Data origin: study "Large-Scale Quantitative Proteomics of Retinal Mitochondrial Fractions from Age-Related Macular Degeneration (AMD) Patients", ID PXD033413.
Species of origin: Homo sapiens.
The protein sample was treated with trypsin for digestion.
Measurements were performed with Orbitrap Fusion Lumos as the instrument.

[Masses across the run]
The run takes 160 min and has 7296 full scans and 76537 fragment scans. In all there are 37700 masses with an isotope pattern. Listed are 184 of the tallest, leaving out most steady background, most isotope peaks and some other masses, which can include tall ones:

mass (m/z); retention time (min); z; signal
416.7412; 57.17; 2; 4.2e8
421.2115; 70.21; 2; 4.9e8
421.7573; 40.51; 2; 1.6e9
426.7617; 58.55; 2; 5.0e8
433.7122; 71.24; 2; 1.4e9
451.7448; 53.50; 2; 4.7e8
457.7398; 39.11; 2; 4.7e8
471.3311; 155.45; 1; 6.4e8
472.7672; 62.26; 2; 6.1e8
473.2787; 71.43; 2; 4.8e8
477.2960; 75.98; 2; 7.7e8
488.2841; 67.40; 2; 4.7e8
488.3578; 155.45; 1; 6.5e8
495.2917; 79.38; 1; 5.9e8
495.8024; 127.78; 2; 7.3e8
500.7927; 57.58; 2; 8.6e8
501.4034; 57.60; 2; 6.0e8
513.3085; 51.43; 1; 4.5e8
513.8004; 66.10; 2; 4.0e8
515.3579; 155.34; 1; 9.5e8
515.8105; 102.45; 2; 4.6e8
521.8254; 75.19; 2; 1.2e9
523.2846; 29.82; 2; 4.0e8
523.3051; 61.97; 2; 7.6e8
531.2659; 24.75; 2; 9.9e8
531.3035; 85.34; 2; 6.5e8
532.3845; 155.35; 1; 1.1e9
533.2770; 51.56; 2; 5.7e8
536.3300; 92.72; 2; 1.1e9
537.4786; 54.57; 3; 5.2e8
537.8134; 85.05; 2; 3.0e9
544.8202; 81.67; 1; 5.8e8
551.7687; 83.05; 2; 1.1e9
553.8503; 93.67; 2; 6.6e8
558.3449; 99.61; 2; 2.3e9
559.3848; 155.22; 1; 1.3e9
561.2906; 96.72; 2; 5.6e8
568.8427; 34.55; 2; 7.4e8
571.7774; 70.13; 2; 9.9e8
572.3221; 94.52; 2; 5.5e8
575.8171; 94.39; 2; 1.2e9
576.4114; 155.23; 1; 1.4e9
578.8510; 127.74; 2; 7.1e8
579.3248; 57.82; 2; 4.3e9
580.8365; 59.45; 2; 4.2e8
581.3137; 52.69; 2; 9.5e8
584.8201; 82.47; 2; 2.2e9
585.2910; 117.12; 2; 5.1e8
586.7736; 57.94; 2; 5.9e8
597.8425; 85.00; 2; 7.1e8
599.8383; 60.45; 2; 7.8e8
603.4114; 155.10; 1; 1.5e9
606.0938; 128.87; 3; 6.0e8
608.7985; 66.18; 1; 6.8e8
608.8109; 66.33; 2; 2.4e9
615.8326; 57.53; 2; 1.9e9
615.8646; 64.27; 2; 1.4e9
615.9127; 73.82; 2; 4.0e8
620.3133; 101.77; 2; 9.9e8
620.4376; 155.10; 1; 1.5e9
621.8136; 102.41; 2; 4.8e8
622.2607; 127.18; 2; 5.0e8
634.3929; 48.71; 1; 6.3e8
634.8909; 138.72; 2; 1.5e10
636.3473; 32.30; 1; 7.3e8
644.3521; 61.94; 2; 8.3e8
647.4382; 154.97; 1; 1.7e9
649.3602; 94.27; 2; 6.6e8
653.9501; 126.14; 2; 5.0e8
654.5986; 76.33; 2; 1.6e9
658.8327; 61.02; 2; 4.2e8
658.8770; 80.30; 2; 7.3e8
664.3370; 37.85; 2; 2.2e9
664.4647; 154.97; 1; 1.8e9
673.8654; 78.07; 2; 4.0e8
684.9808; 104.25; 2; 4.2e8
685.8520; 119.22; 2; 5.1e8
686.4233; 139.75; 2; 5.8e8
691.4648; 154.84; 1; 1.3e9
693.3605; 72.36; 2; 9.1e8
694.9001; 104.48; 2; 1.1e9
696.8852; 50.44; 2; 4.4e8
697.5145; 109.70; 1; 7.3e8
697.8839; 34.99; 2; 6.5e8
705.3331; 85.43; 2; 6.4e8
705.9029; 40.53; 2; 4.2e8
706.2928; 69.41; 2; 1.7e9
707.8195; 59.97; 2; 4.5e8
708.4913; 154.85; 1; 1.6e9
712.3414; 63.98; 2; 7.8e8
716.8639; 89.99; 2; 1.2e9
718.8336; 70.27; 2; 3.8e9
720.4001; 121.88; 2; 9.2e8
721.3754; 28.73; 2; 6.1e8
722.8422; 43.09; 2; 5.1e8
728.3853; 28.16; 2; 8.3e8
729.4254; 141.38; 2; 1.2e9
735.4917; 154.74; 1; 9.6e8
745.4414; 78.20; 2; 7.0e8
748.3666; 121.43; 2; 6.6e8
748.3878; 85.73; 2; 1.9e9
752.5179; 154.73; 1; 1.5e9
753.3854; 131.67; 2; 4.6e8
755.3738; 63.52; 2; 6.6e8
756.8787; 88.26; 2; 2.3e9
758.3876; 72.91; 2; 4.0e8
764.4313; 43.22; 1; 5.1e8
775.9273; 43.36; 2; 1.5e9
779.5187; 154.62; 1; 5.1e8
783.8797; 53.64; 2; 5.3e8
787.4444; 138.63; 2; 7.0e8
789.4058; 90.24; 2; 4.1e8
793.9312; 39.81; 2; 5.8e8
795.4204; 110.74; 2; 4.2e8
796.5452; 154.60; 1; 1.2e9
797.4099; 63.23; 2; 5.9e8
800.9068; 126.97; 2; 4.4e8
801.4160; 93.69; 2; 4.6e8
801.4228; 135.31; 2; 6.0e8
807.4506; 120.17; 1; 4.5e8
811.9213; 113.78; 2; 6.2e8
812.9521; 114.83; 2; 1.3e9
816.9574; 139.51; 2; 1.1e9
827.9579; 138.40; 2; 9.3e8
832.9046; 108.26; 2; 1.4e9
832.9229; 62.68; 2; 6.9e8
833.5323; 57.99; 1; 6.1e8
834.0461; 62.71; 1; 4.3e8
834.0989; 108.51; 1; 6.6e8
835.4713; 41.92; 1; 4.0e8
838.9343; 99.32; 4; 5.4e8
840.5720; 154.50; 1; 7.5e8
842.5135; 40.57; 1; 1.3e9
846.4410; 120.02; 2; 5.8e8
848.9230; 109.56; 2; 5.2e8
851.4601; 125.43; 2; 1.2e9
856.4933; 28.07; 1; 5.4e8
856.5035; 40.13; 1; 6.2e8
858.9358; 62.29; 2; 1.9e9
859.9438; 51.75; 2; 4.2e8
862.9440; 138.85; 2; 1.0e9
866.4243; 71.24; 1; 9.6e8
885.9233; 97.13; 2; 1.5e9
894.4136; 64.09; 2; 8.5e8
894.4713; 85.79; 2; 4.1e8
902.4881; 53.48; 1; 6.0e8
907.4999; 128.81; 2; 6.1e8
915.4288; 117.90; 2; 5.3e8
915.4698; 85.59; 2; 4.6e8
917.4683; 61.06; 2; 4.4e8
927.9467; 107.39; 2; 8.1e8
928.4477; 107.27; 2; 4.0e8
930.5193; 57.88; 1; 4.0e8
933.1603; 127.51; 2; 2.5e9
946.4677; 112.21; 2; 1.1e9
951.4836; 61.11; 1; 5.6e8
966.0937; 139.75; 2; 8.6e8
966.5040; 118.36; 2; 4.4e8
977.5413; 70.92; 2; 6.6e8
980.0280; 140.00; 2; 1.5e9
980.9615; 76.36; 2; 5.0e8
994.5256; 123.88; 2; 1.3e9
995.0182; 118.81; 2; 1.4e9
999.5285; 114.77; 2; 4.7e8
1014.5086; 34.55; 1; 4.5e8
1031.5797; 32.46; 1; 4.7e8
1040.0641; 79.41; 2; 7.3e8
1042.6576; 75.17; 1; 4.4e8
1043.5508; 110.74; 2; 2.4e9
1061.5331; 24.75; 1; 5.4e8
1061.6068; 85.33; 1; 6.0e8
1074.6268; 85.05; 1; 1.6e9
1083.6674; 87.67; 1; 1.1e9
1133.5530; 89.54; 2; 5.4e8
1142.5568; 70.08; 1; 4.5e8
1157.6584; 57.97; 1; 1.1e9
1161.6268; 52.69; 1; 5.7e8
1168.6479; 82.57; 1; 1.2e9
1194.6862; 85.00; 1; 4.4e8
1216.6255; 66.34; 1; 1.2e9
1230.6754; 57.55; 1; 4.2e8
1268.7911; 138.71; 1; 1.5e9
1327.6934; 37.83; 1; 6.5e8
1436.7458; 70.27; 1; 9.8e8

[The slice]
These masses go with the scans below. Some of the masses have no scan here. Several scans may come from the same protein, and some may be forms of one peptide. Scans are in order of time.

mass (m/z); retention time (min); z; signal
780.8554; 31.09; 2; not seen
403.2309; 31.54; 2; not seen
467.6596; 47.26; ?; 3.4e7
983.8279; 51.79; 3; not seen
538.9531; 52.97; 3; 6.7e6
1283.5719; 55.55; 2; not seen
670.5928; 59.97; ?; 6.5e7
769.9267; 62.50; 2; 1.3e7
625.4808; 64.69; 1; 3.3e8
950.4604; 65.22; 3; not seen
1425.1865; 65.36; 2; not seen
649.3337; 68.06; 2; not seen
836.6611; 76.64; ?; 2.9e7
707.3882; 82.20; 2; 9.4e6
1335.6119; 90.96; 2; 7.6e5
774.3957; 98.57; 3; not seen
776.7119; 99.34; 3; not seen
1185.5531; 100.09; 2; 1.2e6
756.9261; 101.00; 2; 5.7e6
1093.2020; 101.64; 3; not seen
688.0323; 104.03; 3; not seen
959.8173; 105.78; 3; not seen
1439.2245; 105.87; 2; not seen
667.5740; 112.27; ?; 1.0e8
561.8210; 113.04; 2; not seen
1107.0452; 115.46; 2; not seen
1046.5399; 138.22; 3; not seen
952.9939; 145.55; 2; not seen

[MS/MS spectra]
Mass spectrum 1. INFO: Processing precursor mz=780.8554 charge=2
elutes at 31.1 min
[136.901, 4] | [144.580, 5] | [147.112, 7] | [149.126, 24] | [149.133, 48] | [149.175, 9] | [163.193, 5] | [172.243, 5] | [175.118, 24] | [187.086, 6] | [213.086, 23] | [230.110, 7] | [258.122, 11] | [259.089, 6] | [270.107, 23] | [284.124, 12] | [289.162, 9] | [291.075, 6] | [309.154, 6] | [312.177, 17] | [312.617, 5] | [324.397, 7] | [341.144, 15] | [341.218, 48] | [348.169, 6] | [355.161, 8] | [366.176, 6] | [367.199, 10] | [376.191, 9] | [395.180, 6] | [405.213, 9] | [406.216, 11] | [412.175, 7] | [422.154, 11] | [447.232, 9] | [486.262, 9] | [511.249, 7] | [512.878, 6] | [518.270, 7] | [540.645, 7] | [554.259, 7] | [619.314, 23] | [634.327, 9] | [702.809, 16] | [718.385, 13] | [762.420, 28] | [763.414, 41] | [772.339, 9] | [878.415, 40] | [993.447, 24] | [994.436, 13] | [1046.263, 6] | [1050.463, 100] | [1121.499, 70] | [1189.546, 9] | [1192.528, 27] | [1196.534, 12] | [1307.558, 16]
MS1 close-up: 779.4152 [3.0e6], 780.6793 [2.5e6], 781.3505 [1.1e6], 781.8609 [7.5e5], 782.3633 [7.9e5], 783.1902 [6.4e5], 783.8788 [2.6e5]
Plausible peptides:
1. VGPDAAGDC[Carbamidomethyl]VTAASGGR: 0.99
Source protein: Inactive phospholipase C-like protein 1 (PLCL1, Q15111)
Identified fragments:
- y1, 175.12
- y3, 289.16
- y4, 376.19
- y5, 447.23
- y6, 518.27
- y7, 619.31
- y8, 718.39
- y9, 878.42
- y10, 993.45
- y11, 1050.46
- y12, 1121.50
- y13, 1192.53
- y14, 1307.56
- y15 2+, 702.81
- b6, 511.25
- precursor-NH3 2+, 772.34
- PD internal, 213.09
- GPD internal, 270.11
- PDA internal, 284.12
- GPDA internal, 341.14
- PDAA internal, 355.16

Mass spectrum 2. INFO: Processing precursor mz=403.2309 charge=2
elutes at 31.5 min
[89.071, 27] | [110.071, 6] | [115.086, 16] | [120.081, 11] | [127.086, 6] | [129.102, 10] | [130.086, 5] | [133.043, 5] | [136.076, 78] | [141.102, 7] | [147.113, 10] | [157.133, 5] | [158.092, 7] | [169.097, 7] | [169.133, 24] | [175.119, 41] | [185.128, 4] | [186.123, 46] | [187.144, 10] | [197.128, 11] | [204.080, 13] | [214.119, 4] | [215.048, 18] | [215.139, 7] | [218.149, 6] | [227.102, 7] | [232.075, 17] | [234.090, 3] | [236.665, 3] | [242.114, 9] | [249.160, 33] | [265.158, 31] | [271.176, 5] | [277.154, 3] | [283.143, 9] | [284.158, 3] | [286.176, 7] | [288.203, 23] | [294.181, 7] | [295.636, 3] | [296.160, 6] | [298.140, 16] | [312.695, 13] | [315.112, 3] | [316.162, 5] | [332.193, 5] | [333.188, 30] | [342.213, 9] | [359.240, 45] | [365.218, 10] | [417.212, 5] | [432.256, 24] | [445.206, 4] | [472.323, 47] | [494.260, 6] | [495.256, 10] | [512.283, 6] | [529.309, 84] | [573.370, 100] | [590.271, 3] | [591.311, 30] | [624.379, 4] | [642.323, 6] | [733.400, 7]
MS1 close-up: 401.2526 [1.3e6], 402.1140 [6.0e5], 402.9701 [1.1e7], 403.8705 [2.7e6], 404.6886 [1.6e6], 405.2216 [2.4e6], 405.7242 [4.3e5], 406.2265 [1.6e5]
Plausible peptides:
1. LYPVSAR: 0.95
Source protein: V-type proton ATPase subunit S1 (ATP6AP1, Q15904)
Identified fragments:
- y1, 175.12
- y3, 333.19
- y4, 432.26
- y5, 529.31
- y5 2+, 265.16
- b2, 277.15
- y1-NH3, 158.09
- y3-NH3, 316.16
- y5-NH3, 512.28
- a2, 249.16
- PVS internal, 284.16
- Y immonium, 136.08
Another precursor seems to contribute: AC[Carbamidomethyl]TIAIR, 2+, precursor 402.72. Ions: b2 232.08, y2 288.20, y3 359.24, y4 472.32, y5 573.37, y6 733.40

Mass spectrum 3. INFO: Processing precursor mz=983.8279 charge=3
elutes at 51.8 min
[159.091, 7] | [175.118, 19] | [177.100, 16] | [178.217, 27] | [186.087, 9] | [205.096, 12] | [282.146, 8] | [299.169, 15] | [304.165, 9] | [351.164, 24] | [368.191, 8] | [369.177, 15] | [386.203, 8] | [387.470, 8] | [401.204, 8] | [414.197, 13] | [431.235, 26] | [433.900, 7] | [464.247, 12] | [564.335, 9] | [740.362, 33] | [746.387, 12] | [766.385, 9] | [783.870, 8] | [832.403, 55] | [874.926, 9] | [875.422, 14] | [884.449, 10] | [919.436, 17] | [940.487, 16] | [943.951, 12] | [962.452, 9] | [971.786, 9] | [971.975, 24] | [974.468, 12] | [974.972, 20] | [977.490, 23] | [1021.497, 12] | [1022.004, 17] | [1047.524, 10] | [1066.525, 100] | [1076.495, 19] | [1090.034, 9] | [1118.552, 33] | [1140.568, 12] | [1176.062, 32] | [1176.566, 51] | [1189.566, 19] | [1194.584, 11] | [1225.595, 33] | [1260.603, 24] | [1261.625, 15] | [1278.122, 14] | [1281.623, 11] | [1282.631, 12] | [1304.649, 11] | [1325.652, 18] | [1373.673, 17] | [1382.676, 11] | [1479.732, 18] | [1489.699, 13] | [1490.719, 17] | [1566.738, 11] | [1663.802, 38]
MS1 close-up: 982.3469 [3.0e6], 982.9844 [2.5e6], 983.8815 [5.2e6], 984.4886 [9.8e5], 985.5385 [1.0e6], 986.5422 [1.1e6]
Plausible peptides:
1. QGLSLVNGHVGHSHH[Oxidation]LALNSELSDQAGR: 0.10
2. QGLSLVNGHVGHSH[Oxidation]HLALNSELSDQAGR: 0.10
3. QGLSLVNGH[Oxidation]VGHSHHLALNSELSDQAGR: 0.10
4. QGLSLVNGHVGH[Oxidation]SHHLALNSELSDQAGR: 0.10
Too few site-determining ions to place the modification firmly.
Source protein: Zinc transporter ZIP12 (SLC39A12, Q504Y0), if the peptide is right
Identified fragments, taking the likeliest candidate:
- y1, 175.12
- y4, 431.24
- y7, 746.39
- y8, 875.42
- y9, 962.45
- y10, 1076.50
- y11, 1189.57
- y12, 1260.60
- y15, 1663.80
- y15 2+, 832.40
- y22 2+, 1176.57
- y24 2+, 1282.63
- y26 2+, 1382.68
- b2, 186.09
- b3, 299.17
- b4, 386.20
- y26-H2O 2+, 1373.67
- b3-NH3, 282.15
- b4-H2O, 368.19
- b4-NH3, 369.18

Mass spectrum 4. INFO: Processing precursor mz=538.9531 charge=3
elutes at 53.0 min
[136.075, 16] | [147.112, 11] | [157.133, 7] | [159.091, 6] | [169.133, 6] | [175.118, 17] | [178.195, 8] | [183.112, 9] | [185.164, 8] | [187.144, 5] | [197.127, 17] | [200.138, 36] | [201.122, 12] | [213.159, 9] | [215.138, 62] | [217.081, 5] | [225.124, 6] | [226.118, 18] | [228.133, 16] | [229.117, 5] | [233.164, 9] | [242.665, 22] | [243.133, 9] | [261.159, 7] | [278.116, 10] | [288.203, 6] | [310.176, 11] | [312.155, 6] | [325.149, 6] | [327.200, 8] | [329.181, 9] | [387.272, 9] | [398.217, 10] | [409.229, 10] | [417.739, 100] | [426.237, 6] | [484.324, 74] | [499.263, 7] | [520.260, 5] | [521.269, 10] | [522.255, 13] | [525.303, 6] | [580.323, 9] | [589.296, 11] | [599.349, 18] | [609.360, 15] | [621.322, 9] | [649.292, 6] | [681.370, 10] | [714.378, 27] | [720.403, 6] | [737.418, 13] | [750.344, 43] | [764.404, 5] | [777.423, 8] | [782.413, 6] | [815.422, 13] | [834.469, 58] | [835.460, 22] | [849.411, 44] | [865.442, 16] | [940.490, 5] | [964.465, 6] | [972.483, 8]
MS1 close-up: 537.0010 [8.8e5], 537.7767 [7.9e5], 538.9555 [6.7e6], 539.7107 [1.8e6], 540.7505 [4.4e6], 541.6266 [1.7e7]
Plausible peptides:
1. IFHTVTTTDDPVIR: 0.99
Source protein: Eukaryotic translation initiation factor 3 subunit D (EIF3D, O15371)
Identified fragments:
- y1, 175.12
- y2, 288.20
- y3, 387.27
- y4, 484.32
- y4 2+, 242.67
- y5, 599.35
- y6, 714.38
- y7, 815.42
- b2, 261.16
- b3, 398.22
- b4, 499.26
- b5-H2O, 580.32
- b6-H2O, 681.37
- b7-H2O, 782.41
- a2, 233.16
- DPV internal, 312.16
Another precursor seems to contribute: NLVTEDVMR, 2+, precursor 538.77. Ions: b2 228.13, b3 327.20, y5 649.29, y6 750.34, y7 849.41

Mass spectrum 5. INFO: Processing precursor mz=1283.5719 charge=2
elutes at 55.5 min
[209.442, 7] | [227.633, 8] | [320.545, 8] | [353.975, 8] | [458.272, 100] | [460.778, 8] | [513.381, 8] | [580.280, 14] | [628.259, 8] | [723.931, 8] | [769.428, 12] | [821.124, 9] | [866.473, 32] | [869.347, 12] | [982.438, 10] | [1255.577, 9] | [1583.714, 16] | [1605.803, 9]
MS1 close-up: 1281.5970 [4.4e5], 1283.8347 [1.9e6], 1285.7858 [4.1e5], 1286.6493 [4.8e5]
Plausible peptides:
1. GTQGVHC[Carbamidomethyl]EINVDDC[Carbamidomethyl]NPPVDPVSR isolated at M+1: 0.90
Source protein: Neurogenic locus notch homolog protein 1 (NOTCH1, P46531)
Identified fragments:
- y4, 458.27
- y7, 769.43
- y8, 866.47
- y11, 1255.58
- y14, 1583.71
- b6, 580.28
- b8, 869.35
- b9, 982.44

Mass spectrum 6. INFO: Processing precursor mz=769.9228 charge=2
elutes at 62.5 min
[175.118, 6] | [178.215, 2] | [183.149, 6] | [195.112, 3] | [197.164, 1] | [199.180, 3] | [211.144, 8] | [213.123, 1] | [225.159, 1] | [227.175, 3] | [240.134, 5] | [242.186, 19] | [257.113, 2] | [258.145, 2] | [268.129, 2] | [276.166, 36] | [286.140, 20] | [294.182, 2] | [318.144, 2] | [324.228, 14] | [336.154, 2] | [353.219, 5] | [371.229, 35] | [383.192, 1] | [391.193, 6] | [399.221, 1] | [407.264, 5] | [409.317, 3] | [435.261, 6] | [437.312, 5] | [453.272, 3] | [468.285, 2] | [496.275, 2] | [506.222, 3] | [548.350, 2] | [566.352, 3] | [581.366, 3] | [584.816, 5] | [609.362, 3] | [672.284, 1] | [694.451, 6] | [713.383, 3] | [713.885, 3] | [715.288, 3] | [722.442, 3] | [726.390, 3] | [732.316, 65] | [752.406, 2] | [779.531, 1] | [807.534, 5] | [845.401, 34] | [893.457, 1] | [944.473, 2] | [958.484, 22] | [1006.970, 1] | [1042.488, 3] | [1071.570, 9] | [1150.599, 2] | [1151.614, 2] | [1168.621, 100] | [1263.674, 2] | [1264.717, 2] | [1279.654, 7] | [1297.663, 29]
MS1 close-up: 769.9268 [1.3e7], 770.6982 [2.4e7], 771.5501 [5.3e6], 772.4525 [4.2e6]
Plausible peptides:
1. IKEPLLLPEDDTR: 0.99
Source protein: Cadherin-3 (CDH3, P22223)
Identified fragments:
- y1, 175.12
- y2, 276.17
- y3, 391.19
- y4, 506.22
- y6, 732.32
- y7, 845.40
- y8, 958.48
- y9, 1071.57
- y10, 1168.62
- y10 2+, 584.82
- y11, 1297.66
- y12 2+, 713.38
- b2, 242.19
- b3, 371.23
- b4, 468.29
- b5, 581.37
- b6, 694.45
- b7, 807.53
- b11, 1263.67
- y6-NH3, 715.29
- y11-H2O, 1279.65
- b2-NH3, 225.16
- b3-H2O, 353.22
- PL-CO internal, 183.15
- LL-CO internal, 199.18
- PL internal, 211.14
- LL internal, 227.18
- KE-H2O internal, 240.13
- KE internal, 258.15
- PLL internal, 324.23
- PLLL internal, 437.31
- EPLL internal, 453.27
- y12 2+ isotope, 713.89

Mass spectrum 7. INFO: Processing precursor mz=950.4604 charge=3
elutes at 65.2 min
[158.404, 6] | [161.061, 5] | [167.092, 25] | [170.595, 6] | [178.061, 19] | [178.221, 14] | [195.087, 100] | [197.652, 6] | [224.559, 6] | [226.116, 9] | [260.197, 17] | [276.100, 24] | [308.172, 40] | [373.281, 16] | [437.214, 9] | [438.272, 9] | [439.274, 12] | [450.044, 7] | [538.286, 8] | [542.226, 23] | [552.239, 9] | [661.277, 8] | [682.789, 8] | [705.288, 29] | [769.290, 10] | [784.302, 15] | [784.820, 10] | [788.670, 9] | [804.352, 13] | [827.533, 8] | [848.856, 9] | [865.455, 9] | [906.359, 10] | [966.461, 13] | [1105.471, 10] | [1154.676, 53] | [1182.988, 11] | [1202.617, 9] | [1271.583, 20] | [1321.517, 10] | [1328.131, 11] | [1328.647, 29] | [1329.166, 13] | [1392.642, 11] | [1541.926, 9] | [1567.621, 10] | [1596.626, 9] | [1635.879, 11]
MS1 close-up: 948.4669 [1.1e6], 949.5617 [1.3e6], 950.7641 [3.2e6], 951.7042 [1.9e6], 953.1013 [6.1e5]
Plausible peptides:
1. GHIEDC[Carbamidomethyl]GHWTQMDKPTEVNQILIK: 0.99
Source protein: Bifunctional epoxide hydrolase 2 (EPHX2, P34913)
Identified fragments:
- y2, 260.20
- y3, 373.28
- y7, 827.53
- y10, 1154.68
- y22 2+, 1328.13
- b2, 195.09
- b3, 308.17
- b4, 437.21
- b5, 552.24
- b7, 769.29
- b8, 906.36
- b11, 1321.52
- b11 2+, 661.28
- b13, 1567.62
- b13 2+, 784.30
- a2, 167.09

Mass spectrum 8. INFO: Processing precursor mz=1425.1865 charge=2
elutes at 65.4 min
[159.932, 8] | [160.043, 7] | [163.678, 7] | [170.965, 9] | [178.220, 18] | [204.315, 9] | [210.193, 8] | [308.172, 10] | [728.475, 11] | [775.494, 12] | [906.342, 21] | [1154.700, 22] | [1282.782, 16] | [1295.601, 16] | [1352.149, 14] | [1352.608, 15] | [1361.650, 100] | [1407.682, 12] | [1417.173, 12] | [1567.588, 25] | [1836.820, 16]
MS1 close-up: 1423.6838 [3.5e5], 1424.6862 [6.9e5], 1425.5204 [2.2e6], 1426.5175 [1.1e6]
Same neutral mass as scan 7, in a different charge state and at about the same time. The peaks in common include that scan's b3, b8, b13 and y10.
Plausible peptides:
1. GHIEDC[Carbamidomethyl]GHWTQMDKPTEVNQILIK: 0.90
Source protein: Bifunctional epoxide hydrolase 2 (EPHX2, P34913)
Identified fragments:
- y6, 728.48
- y10, 1154.70
- y11, 1282.78
- b3, 308.17
- b8, 906.34
- b13, 1567.59
- b22 2+, 1295.60
- b23 2+, 1352.15

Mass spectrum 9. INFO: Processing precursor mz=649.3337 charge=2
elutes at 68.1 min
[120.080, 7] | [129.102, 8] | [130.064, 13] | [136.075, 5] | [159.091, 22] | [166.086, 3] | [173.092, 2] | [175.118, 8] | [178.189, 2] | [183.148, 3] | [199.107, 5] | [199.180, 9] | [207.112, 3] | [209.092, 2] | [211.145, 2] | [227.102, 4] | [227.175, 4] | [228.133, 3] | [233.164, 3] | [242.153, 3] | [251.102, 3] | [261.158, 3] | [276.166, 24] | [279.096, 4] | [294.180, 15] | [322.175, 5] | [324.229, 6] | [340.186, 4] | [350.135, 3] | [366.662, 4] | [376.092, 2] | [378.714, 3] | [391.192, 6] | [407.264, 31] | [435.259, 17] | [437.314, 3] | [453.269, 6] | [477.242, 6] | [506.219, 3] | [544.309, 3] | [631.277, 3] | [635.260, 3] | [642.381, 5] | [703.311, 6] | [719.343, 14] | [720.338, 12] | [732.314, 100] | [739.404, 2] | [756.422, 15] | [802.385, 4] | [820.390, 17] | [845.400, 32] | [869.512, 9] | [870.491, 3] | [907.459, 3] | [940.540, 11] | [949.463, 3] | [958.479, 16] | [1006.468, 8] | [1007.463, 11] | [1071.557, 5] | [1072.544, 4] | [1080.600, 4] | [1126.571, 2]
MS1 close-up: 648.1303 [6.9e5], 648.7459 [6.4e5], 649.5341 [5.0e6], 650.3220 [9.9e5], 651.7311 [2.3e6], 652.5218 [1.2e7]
Against scan 6, the neutral mass is about 241.18 Da lighter. Shared peaks include scan 6's y1, y2, y3, y4, y6, y7, y8 and y9. Shifted by that mass: scan 6's b4 to 227.10 (b2 here), b5 to 340.19 (b3 here), b6 to 453.27 (b4 here).
Plausible peptides:
1. EPLLLPEDDTR: 0.99
Source protein: Cadherin-3 (CDH3, P22223)
Identified fragments:
- y1, 175.12
- y2, 276.17
- y3, 391.19
- y4, 506.22
- y5, 635.26
- y6, 732.31
- y6 2+, 366.66
- y7, 845.40
- y8, 958.48
- y9, 1071.56
- b2, 227.10
- b3, 340.19
- b4, 453.27
- b2-H2O, 209.09
- b3-H2O, 322.18
- b4-H2O, 435.26
- a2, 199.11
- PL-CO internal, 183.15
- LL-CO internal, 199.18
- PL internal, 211.15
- LL internal, 227.18
- PLL internal, 324.23
- PLLL internal, 437.31

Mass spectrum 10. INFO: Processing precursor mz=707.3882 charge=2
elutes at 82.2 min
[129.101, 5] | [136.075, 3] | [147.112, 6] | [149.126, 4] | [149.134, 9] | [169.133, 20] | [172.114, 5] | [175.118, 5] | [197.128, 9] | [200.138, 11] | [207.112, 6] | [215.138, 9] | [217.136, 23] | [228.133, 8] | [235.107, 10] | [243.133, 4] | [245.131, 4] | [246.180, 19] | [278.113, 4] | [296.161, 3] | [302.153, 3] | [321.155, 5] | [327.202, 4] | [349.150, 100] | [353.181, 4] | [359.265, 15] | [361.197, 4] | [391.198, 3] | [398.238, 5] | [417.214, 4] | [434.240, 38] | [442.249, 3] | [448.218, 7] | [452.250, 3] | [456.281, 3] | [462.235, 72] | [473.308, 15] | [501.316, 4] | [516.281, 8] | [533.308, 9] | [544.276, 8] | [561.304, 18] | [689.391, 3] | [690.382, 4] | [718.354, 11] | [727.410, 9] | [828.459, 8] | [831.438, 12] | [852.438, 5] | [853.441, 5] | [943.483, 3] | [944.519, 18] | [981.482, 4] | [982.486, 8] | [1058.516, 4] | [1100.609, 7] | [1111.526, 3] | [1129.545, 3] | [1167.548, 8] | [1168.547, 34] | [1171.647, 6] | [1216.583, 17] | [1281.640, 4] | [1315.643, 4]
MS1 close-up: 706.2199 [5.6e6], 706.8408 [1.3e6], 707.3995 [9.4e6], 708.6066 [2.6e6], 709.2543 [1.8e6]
Plausible peptides:
1. ELAGVLIFESHAK: 0.90
Source protein: Rap guanine nucleotide exchange factor 4 (RAPGEF4, Q8WZA2)
Identified fragments:
- y1, 147.11
- y4, 442.25
- y6, 718.35
- y7, 831.44
- y8, 944.52
- y10, 1100.61
- y11, 1171.65
- b2, 243.13
- y1-H2O, 129.10
- y2-H2O, 200.14
- b3-H2O, 296.16
- b4-H2O, 353.18
- b5-H2O, 452.25
- a2, 215.14

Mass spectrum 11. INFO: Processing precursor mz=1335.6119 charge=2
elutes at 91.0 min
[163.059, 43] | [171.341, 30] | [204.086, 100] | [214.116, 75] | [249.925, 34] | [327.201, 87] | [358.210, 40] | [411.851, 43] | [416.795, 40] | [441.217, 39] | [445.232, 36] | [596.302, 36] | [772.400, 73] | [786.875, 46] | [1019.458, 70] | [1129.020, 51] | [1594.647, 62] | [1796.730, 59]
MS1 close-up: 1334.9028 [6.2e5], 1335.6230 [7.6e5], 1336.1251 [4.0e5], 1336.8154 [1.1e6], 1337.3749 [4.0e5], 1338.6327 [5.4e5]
Plausible peptides:
1. VNLIYGTISDGC[Carbamidomethyl]TEQSC[Carbamidomethyl]PVMSGGPK: 0.90
Source protein: MOB kinase activator 3A (MOB3A, Q96BX8)
Identified fragments:
- y4, 358.21
- y5, 445.23
- y8, 772.40
- y10, 1019.46
- y15, 1594.65
- y17, 1796.73
- b2, 214.12
- b3, 327.20

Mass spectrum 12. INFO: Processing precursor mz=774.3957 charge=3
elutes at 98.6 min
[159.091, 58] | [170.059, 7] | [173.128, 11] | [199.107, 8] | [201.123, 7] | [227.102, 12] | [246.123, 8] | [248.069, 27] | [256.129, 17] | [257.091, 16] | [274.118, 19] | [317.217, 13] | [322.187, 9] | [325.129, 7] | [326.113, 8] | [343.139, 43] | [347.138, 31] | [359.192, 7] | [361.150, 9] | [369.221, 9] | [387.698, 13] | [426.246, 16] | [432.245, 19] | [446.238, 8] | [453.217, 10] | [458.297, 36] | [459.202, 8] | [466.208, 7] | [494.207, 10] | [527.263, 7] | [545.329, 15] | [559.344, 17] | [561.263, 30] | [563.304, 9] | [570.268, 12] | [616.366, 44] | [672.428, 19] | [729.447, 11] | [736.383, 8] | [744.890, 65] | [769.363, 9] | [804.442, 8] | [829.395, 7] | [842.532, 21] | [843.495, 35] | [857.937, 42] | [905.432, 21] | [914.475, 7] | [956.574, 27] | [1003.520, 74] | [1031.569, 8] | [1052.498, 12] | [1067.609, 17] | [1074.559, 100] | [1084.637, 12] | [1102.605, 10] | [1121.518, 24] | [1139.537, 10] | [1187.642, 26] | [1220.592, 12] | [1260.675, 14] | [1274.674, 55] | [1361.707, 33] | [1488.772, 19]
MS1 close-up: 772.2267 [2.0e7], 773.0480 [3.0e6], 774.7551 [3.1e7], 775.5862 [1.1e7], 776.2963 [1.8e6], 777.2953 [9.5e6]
Plausible peptides: no reliable match
A peptide near this m/z would explain some peaks: AIHIHSDMFSVQNGLLTPTLK, 3+, precursor 774.75. Ions: b3 322.19, y4 458.30, y5 559.34, y6 672.43, y8 842.53, b8 905.43, y9 956.57, b9 1052.50, y10 1084.64, b10 1139.54

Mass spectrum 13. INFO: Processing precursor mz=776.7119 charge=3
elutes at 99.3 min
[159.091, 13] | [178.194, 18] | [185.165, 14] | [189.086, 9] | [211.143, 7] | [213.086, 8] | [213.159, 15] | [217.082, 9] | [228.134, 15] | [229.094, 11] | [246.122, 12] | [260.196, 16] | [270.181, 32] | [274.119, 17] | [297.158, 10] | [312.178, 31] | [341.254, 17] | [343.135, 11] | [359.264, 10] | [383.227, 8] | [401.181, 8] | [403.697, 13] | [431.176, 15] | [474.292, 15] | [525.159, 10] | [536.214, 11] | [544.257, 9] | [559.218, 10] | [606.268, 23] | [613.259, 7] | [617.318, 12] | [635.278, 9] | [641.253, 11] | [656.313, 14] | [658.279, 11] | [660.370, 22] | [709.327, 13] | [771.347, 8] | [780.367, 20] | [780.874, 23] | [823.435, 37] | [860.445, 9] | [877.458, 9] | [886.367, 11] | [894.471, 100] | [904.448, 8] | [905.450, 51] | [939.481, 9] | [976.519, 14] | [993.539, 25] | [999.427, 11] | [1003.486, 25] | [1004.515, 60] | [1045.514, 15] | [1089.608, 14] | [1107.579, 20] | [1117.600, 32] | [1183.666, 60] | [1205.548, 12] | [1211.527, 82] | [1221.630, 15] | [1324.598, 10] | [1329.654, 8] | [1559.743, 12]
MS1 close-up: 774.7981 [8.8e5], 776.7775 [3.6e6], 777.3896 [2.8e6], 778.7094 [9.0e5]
Plausible peptides:
1. FRFEEPVVLPDLDDQTDHR: 0.99
Source protein: Neurogenic locus notch homolog protein 1 (NOTCH1, P46531)
Identified fragments:
- y2, 312.18
- y5, 656.31
- y6, 771.35
- y7, 886.37
- y10, 1211.53
- y10 2+, 606.27
- y11, 1324.60
- b5, 709.33
- b6 2+, 403.70
- b7, 905.45
- b8, 1004.52
- b9, 1117.60
- a7, 877.46
- a8, 976.52
- a9, 1089.61

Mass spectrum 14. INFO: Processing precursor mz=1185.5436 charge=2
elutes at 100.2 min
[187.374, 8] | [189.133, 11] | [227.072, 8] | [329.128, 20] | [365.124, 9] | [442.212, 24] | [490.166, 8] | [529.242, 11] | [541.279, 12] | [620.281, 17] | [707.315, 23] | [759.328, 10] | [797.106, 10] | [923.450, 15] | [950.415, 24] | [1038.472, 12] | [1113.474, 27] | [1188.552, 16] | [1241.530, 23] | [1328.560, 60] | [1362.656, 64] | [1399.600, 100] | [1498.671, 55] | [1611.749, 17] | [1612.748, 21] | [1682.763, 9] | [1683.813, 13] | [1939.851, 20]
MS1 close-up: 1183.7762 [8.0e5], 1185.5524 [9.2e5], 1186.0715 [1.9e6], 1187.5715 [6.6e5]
Plausible peptides:
1. LTESPC[Carbamidomethyl]ALVASQYGWSGNMER[Methyl]: 0.75
2. LTESPC[Carbamidomethyl]ALVASQYGWSGNME[Methyl]R: 0.15
Too few site-determining ions to place the modification firmly.
Source protein: Endoplasmin (HSP90B1, P14625)
Identified fragments, taking the likeliest candidate:
- y1, 189.13
- y5, 620.28
- y6, 707.32
- y8, 950.42
- y9, 1113.47
- y10, 1241.53
- y11, 1328.56
- y12, 1399.60
- y13, 1498.67
- y14, 1611.75
- y15, 1682.76
- y17, 1939.85
- b7, 759.33
- PC[Carbamidomethyl]A internal, 329.13
- PC[Carbamidomethyl]AL internal, 442.21
- PC[Carbamidomethyl]ALV internal, 541.28
- y14 isotope, 1612.75

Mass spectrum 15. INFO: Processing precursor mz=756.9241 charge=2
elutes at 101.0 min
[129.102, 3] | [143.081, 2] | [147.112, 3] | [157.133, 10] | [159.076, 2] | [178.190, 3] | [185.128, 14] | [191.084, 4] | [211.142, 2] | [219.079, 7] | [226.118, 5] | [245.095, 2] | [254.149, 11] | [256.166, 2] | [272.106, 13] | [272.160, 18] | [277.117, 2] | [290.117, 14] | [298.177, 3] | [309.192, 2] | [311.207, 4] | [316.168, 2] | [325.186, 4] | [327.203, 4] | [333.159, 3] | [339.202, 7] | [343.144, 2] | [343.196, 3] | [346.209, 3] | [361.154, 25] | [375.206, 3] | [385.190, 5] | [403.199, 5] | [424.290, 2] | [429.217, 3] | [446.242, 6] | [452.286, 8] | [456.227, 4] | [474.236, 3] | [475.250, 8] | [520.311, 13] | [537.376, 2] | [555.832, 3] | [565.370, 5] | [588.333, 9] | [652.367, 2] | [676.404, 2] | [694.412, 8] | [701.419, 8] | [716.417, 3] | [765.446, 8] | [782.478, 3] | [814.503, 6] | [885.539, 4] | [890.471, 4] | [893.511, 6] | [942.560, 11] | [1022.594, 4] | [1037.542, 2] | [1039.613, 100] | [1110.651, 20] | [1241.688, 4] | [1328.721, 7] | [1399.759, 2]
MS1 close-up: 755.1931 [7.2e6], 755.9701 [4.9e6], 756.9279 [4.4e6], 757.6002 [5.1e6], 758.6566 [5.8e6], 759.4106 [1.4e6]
Plausible peptides:
1. IASMAPGALLLEAQK: 0.99
Source protein: Vacuolar protein sorting-associated protein 16 homolog (VPS16, Q9H269)
Identified fragments:
- y1, 147.11
- y3, 346.21
- y4, 475.25
- y5, 588.33
- y6, 701.42
- y7, 814.50
- y8, 885.54
- y9, 942.56
- y10, 1039.61
- y10 2+, 520.31
- y11, 1110.65
- y11 2+, 555.83
- y12, 1241.69
- y13, 1328.72
- y14, 1399.76
- b2, 185.13
- b3, 272.16
- b4, 403.20
- b5, 474.24
- y1-H2O, 129.10
- y10-NH3, 1022.59
- b3-H2O, 254.15
- b4-H2O, 385.19
- b5-H2O, 456.23
- a2, 157.13
- a4, 375.21
- a5, 446.24
- AS internal, 159.08
- SM-CO internal, 191.08
- SM internal, 219.08
- APG internal, 226.12
- ASM-H2O internal, 272.11
- ASM internal, 290.12
- PGAL internal, 339.20
- ASMA internal, 361.15
- PGALL internal, 452.29
- PGALLL internal, 565.37

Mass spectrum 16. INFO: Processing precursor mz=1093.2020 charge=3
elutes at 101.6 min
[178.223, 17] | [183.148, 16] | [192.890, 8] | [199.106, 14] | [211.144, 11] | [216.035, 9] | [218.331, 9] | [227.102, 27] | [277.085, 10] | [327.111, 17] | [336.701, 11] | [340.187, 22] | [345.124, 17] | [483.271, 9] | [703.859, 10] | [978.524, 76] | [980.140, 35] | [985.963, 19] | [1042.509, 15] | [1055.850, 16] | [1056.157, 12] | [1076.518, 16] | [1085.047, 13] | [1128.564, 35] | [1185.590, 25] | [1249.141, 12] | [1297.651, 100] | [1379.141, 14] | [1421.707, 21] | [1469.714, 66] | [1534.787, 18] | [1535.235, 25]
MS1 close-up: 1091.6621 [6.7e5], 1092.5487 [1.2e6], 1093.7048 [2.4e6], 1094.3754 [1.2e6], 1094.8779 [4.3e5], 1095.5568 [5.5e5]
Plausible peptides:
1. LPEPSC[Carbamidomethyl]PQLATLTSQC[Carbamidomethyl]LTYEPTQRPSFR: 0.90
Source protein: Non-receptor tyrosine-protein kinase TYK2 (TYK2, P29597)
Identified fragments:
- y16 2+, 985.96
- y17 2+, 1042.51
- y19 2+, 1128.56
- y21 2+, 1249.14
- y22 2+, 1297.65
- y25 2+, 1469.71
- y25 3+, 980.14
- b2, 211.14
- b3, 340.19
- b10-NH3, 1076.52
- a2, 183.15
- PT internal, 199.11
- PE internal, 227.10
- PSC[Carbamidomethyl]-H2O internal, 327.11
- PSC[Carbamidomethyl] internal, 345.12
- PTQR internal, 483.27

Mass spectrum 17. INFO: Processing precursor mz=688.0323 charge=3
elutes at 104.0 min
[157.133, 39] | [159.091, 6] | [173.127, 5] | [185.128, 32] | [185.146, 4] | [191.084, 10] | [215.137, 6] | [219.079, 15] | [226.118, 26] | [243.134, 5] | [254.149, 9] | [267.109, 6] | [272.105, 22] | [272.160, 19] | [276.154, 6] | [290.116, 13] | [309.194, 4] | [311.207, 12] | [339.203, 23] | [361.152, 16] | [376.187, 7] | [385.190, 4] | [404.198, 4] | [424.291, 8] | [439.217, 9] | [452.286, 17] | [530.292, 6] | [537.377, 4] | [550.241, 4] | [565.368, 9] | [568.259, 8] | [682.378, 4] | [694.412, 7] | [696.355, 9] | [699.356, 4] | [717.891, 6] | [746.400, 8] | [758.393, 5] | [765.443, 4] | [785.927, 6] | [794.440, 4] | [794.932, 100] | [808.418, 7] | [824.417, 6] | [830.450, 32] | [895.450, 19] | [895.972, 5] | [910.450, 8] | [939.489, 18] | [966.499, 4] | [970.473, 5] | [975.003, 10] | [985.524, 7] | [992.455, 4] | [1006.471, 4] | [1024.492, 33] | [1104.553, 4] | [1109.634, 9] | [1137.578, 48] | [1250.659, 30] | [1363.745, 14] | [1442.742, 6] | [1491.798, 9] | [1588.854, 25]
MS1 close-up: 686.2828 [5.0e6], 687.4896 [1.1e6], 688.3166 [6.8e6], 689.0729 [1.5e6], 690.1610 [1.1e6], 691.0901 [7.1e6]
Compared with scan 15, this peptide measures about 549.24 Da heavier. The peaks in common include that scan's b2 and b3. Shifted by that mass: that scan's y1 to 696.36 (y5 here), y3 to 895.45 (y7 here), y4 to 1024.49 (y8 here), y5 to 1137.58 (y9 here), y6 to 1250.66 (y10 here).
Plausible peptides:
1. IASMAPGALLLEAQKEYEK: 0.99
Source protein: Vacuolar protein sorting-associated protein 16 homolog (VPS16, Q9H269)
Identified fragments:
- y2, 276.15
- y3, 439.22
- y4, 568.26
- y5, 696.36
- y6, 824.42
- y7, 895.45
- y8, 1024.49
- y9, 1137.58
- y10, 1250.66
- y11, 1363.75
- y11 2+, 682.38
- y12 2+, 717.89
- y13, 1491.80
- y13 2+, 746.40
- y14, 1588.85
- y14 2+, 794.93
- y15 2+, 830.45
- y16 2+, 895.97
- y17 2+, 939.49
- y18 2+, 975.00
- b2, 185.13
- b3, 272.16
- b8, 699.36
- y6-NH3 2+, 404.20
- y8-H2O, 1006.47
- y14-H2O 2+, 785.93
- y18-NH3 2+, 966.50
- b3-H2O, 254.15
- b4-H2O, 385.19
- a2, 157.13
- SM-CO internal, 191.08
- LE-CO internal, 215.14
- SM internal, 219.08
- APG internal, 226.12
- LE internal, 243.13
- ASM-H2O internal, 272.11
- ASM internal, 290.12
- PGAL internal, 339.20
- ASMA internal, 361.15
- PGALL internal, 452.29
- PGALLL internal, 565.37

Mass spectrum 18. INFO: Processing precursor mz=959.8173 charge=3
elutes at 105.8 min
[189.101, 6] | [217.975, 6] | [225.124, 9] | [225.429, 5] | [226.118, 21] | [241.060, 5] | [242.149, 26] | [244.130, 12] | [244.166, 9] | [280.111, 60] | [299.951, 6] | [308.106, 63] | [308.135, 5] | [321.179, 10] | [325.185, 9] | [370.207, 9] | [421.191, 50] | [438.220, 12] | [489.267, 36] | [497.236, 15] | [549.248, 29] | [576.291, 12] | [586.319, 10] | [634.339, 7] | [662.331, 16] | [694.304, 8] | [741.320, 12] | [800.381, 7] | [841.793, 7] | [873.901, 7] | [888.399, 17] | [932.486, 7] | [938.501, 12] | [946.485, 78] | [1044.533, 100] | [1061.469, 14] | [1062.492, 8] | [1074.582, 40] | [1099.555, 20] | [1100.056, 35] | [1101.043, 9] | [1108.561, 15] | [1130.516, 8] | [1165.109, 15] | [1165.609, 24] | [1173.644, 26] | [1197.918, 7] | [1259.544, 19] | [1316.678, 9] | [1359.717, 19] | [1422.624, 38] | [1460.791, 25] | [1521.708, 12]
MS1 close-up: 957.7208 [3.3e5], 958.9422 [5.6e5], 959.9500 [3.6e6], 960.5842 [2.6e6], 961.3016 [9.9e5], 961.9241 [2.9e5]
Plausible peptides:
1. C[Carbamidomethyl]FLQLQPDNSTLTWVKPTTASPASSK: 0.99
Source protein: 1-phosphatidylinositol 4,5-bisphosphate phosphodiesterase epsilon-1 (PLCE1, Q9P212)
Identified fragments:
- y3, 321.18
- y5, 489.27
- y6, 576.29
- y10, 946.49
- y11, 1074.58
- y12, 1173.64
- y13, 1359.72
- y14, 1460.79
- y18 2+, 938.50
- y20 2+, 1044.53
- y21 2+, 1108.56
- y22 2+, 1165.11
- b2, 308.11
- b3, 421.19
- b4, 549.25
- b5, 662.33
- y21-H2O 2+, 1099.56
- y21-NH3 2+, 1100.06
- a2, 280.11
- a5, 634.34
- QP internal, 226.12
- LQ internal, 242.15
- QLQ internal, 370.21
- y22 2+ isotope, 1165.61

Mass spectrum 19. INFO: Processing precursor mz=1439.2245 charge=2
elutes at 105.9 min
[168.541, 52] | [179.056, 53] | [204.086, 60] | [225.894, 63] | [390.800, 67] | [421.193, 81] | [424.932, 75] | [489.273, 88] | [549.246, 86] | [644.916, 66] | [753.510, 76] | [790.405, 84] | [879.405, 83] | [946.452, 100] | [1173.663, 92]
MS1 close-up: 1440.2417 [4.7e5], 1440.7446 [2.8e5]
Same neutral mass as scan 18, in a different charge state and at about the same time. The peaks in common include that scan's b3, b4, y5 and y12.
Plausible peptides:
1. C[Carbamidomethyl]FLQLQPDNSTLTWVKPTTASPASSK: 0.60
Source protein: 1-phosphatidylinositol 4,5-bisphosphate phosphodiesterase epsilon-1 (PLCE1, Q9P212), if the peptide is right
Identified fragments:
- y5, 489.27
- y12, 1173.66
- b3, 421.19
- b4, 549.25
- b6, 790.41

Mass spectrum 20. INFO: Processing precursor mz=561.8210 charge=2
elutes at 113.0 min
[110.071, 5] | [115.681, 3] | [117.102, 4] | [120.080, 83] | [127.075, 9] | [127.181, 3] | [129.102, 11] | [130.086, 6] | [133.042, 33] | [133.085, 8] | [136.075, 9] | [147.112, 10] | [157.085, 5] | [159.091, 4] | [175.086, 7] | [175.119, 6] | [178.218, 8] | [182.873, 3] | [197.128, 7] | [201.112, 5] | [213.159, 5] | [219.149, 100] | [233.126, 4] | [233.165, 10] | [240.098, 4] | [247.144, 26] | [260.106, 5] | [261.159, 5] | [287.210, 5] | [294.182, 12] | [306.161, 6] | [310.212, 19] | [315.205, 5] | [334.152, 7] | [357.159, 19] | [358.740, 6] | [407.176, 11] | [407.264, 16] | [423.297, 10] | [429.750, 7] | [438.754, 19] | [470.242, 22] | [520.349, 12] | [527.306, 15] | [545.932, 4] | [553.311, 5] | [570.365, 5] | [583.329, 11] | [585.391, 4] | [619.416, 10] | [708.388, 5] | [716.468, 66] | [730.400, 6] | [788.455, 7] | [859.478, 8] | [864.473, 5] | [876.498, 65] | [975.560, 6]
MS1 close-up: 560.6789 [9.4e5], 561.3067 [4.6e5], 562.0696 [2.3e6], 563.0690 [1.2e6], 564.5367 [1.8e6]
Plausible peptides:
1. FVC[Carbamidomethyl]PVILFK: 0.99
Source protein: Phosphatidylinositol-3,5-bisphosphate 3-phosphatase MTMR14 (MTMR14, Q8NCE2)
Identified fragments:
- y1, 147.11
- y2, 294.18
- y3, 407.26
- y4, 520.35
- y5, 619.42
- y5 2+, 310.21
- y6, 716.47
- y6 2+, 358.74
- y7, 876.50
- y7 2+, 438.75
- y8, 975.56
- b2, 247.14
- b3, 407.18
- y1-H2O, 129.10
- y1-NH3, 130.09
- y7-NH3, 859.48
- a2, 219.15
- precursor-NH3 2+, 553.31
- PV internal, 197.13
- VI internal, 213.16
- LF-CO internal, 233.17
- VC[Carbamidomethyl] internal, 260.11
- LF internal, 261.16
- VC[Carbamidomethyl]P internal, 357.16
- PVIL internal, 423.30
- C[Carbamidomethyl]PVI internal, 470.24
- PVILF internal, 570.37
- F immonium, 120.08
- C(cam) immonium, 133.04

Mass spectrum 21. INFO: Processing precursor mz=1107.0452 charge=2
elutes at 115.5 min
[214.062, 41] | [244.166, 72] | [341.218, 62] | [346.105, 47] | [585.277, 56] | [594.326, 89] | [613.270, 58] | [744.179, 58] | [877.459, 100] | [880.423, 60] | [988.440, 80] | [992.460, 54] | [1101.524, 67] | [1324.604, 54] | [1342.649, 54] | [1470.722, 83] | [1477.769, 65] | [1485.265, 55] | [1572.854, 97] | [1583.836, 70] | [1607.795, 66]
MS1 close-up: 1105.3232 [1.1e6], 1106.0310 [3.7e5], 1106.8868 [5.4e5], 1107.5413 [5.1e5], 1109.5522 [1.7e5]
Plausible peptides:
1. QM[Oxidation]SPGIIQQLLSC[Carbamidomethyl]SC[Carbamidomethyl]HLPK: 0.90
Source protein: Zinc transporter ZIP12 (SLC39A12, Q504Y0)
Identified fragments:
- y2, 244.17
- y8, 988.44
- y9, 1101.52
- y11, 1342.65
- y12, 1470.72
- y15 2+, 877.46
- b3-NH3, 346.11
- b6-NH3, 613.27

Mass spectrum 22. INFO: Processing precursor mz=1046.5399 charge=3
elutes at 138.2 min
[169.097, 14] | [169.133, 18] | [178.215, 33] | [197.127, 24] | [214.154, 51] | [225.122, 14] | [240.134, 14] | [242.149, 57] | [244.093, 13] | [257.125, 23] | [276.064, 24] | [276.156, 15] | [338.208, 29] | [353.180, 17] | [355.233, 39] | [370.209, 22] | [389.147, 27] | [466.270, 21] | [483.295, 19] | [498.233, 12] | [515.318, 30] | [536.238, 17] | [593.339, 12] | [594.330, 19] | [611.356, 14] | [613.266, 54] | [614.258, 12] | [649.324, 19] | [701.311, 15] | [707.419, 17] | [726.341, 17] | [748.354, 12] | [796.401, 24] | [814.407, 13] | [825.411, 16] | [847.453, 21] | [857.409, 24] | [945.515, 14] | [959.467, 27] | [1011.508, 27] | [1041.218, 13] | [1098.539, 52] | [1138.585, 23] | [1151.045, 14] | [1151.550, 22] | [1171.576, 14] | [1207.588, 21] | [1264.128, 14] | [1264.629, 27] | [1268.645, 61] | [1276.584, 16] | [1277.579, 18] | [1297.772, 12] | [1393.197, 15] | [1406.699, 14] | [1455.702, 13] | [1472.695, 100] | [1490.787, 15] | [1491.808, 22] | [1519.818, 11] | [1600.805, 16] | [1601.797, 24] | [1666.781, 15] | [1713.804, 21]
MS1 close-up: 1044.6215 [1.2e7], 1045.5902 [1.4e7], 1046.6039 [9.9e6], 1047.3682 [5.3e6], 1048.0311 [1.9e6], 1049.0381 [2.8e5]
Plausible peptides:
1. QLLQQILTNEQDIKPVTTDYFLMEEK: 0.99
Source protein: 1-phosphatidylinositol 4,5-bisphosphate phosphodiesterase epsilon-1 (PLCE1, Q9P212)
Identified fragments:
- y2, 276.16
- y4, 536.24
- y5, 649.32
- y6, 796.40
- y7, 959.47
- y10, 1276.58
- y12, 1472.70
- y13, 1600.81
- y19 2+, 1151.05
- y20 2+, 1207.59
- y21 2+, 1264.13
- b2, 242.15
- b3, 355.23
- b4, 483.30
- b5, 611.36
- b2-NH3, 225.12
- b3-NH3, 338.21
- b4-NH3, 466.27
- b5-H2O, 593.34
- b5-NH3, 594.33
- b6-NH3, 707.42
- b13-H2O, 1519.82
- a2, 214.15
- LQQ internal, 370.21
- y19 2+ isotope, 1151.55
- y21 2+ isotope, 1264.63
- y10 isotope, 1277.58
- y13 isotope, 1601.80

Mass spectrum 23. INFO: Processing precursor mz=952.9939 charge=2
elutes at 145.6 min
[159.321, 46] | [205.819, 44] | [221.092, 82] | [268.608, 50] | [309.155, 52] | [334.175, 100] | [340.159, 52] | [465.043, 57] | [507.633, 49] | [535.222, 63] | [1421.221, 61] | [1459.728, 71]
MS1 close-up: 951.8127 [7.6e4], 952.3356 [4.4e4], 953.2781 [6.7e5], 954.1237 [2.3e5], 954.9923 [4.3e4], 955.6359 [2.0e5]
Plausible peptides: none found

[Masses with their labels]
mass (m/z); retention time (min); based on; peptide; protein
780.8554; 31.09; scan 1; VGPDAAGDC[Carbamidomethyl]VTAASGGR; PLCL1
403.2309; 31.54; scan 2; LYPVSAR; ATP6AP1
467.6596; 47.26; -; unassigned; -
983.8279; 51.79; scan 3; QGLSLVNGHVGHSHH[Oxidation]LALNSELSDQAGR (only a guess); SLC39A12, if the peptide is right
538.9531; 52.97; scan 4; IFHTVTTTDDPVIR; EIF3D
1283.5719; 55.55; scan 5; GTQGVHC[Carbamidomethyl]EINVDDC[Carbamidomethyl]NPPVDPVSR isolated at M+1; NOTCH1
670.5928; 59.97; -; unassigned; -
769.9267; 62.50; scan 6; IKEPLLLPEDDTR; CDH3
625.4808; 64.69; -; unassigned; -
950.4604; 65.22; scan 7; GHIEDC[Carbamidomethyl]GHWTQMDKPTEVNQILIK; EPHX2
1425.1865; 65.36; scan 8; GHIEDC[Carbamidomethyl]GHWTQMDKPTEVNQILIK; EPHX2
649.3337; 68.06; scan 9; EPLLLPEDDTR; CDH3
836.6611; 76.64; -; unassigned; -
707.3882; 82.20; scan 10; ELAGVLIFESHAK; RAPGEF4
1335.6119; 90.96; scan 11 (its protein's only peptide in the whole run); VNLIYGTISDGC[Carbamidomethyl]TEQSC[Carbamidomethyl]PVMSGGPK; MOB3A (rests on one peptide)
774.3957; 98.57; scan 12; unassigned; -
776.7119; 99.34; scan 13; FRFEEPVVLPDLDDQTDHR; NOTCH1
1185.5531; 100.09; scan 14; LTESPC[Carbamidomethyl]ALVASQYGWSGNMER[Methyl] (site uncertain); HSP90B1
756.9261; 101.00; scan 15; IASMAPGALLLEAQK; VPS16
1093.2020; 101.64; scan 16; LPEPSC[Carbamidomethyl]PQLATLTSQC[Carbamidomethyl]LTYEPTQRPSFR; TYK2
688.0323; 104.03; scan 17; IASMAPGALLLEAQKEYEK; VPS16
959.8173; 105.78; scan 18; C[Carbamidomethyl]FLQLQPDNSTLTWVKPTTASPASSK; PLCE1
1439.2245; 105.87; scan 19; C[Carbamidomethyl]FLQLQPDNSTLTWVKPTTASPASSK (uncertain); PLCE1, if the peptide is right
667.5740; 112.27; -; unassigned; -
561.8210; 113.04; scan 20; FVC[Carbamidomethyl]PVILFK; MTMR14
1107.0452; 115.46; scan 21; QM[Oxidation]SPGIIQQLLSC[Carbamidomethyl]SC[Carbamidomethyl]HLPK; SLC39A12
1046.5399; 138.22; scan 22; QLLQQILTNEQDIKPVTTDYFLMEEK; PLCE1
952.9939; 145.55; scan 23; unassigned; -

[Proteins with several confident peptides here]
- Scans 5 and 13: 2 peptides of Neurogenic locus notch homolog protein 1 (NOTCH1, P46531). These scans cover residues 1212-1234 and 1823-1841 of its 2555 residues.
- Scans 6 and 9: 2 peptides of Cadherin-3 (CDH3, P22223). These scans cover residues 683-695 of its 829 residues.
- Scans 15 and 17: 2 peptides of Vacuolar protein sorting-associated protein 16 homolog (VPS16, Q9H269). These scans cover residues 340-358 of its 839 residues.
- Scans 18 and 22: 2 peptides of 1-phosphatidylinositol 4,5-bisphosphate phosphodiesterase epsilon-1 (PLCE1, Q9P212). These scans cover residues 880-905 and 2040-2065 of its 2302 residues. Scan 19 may belong here too.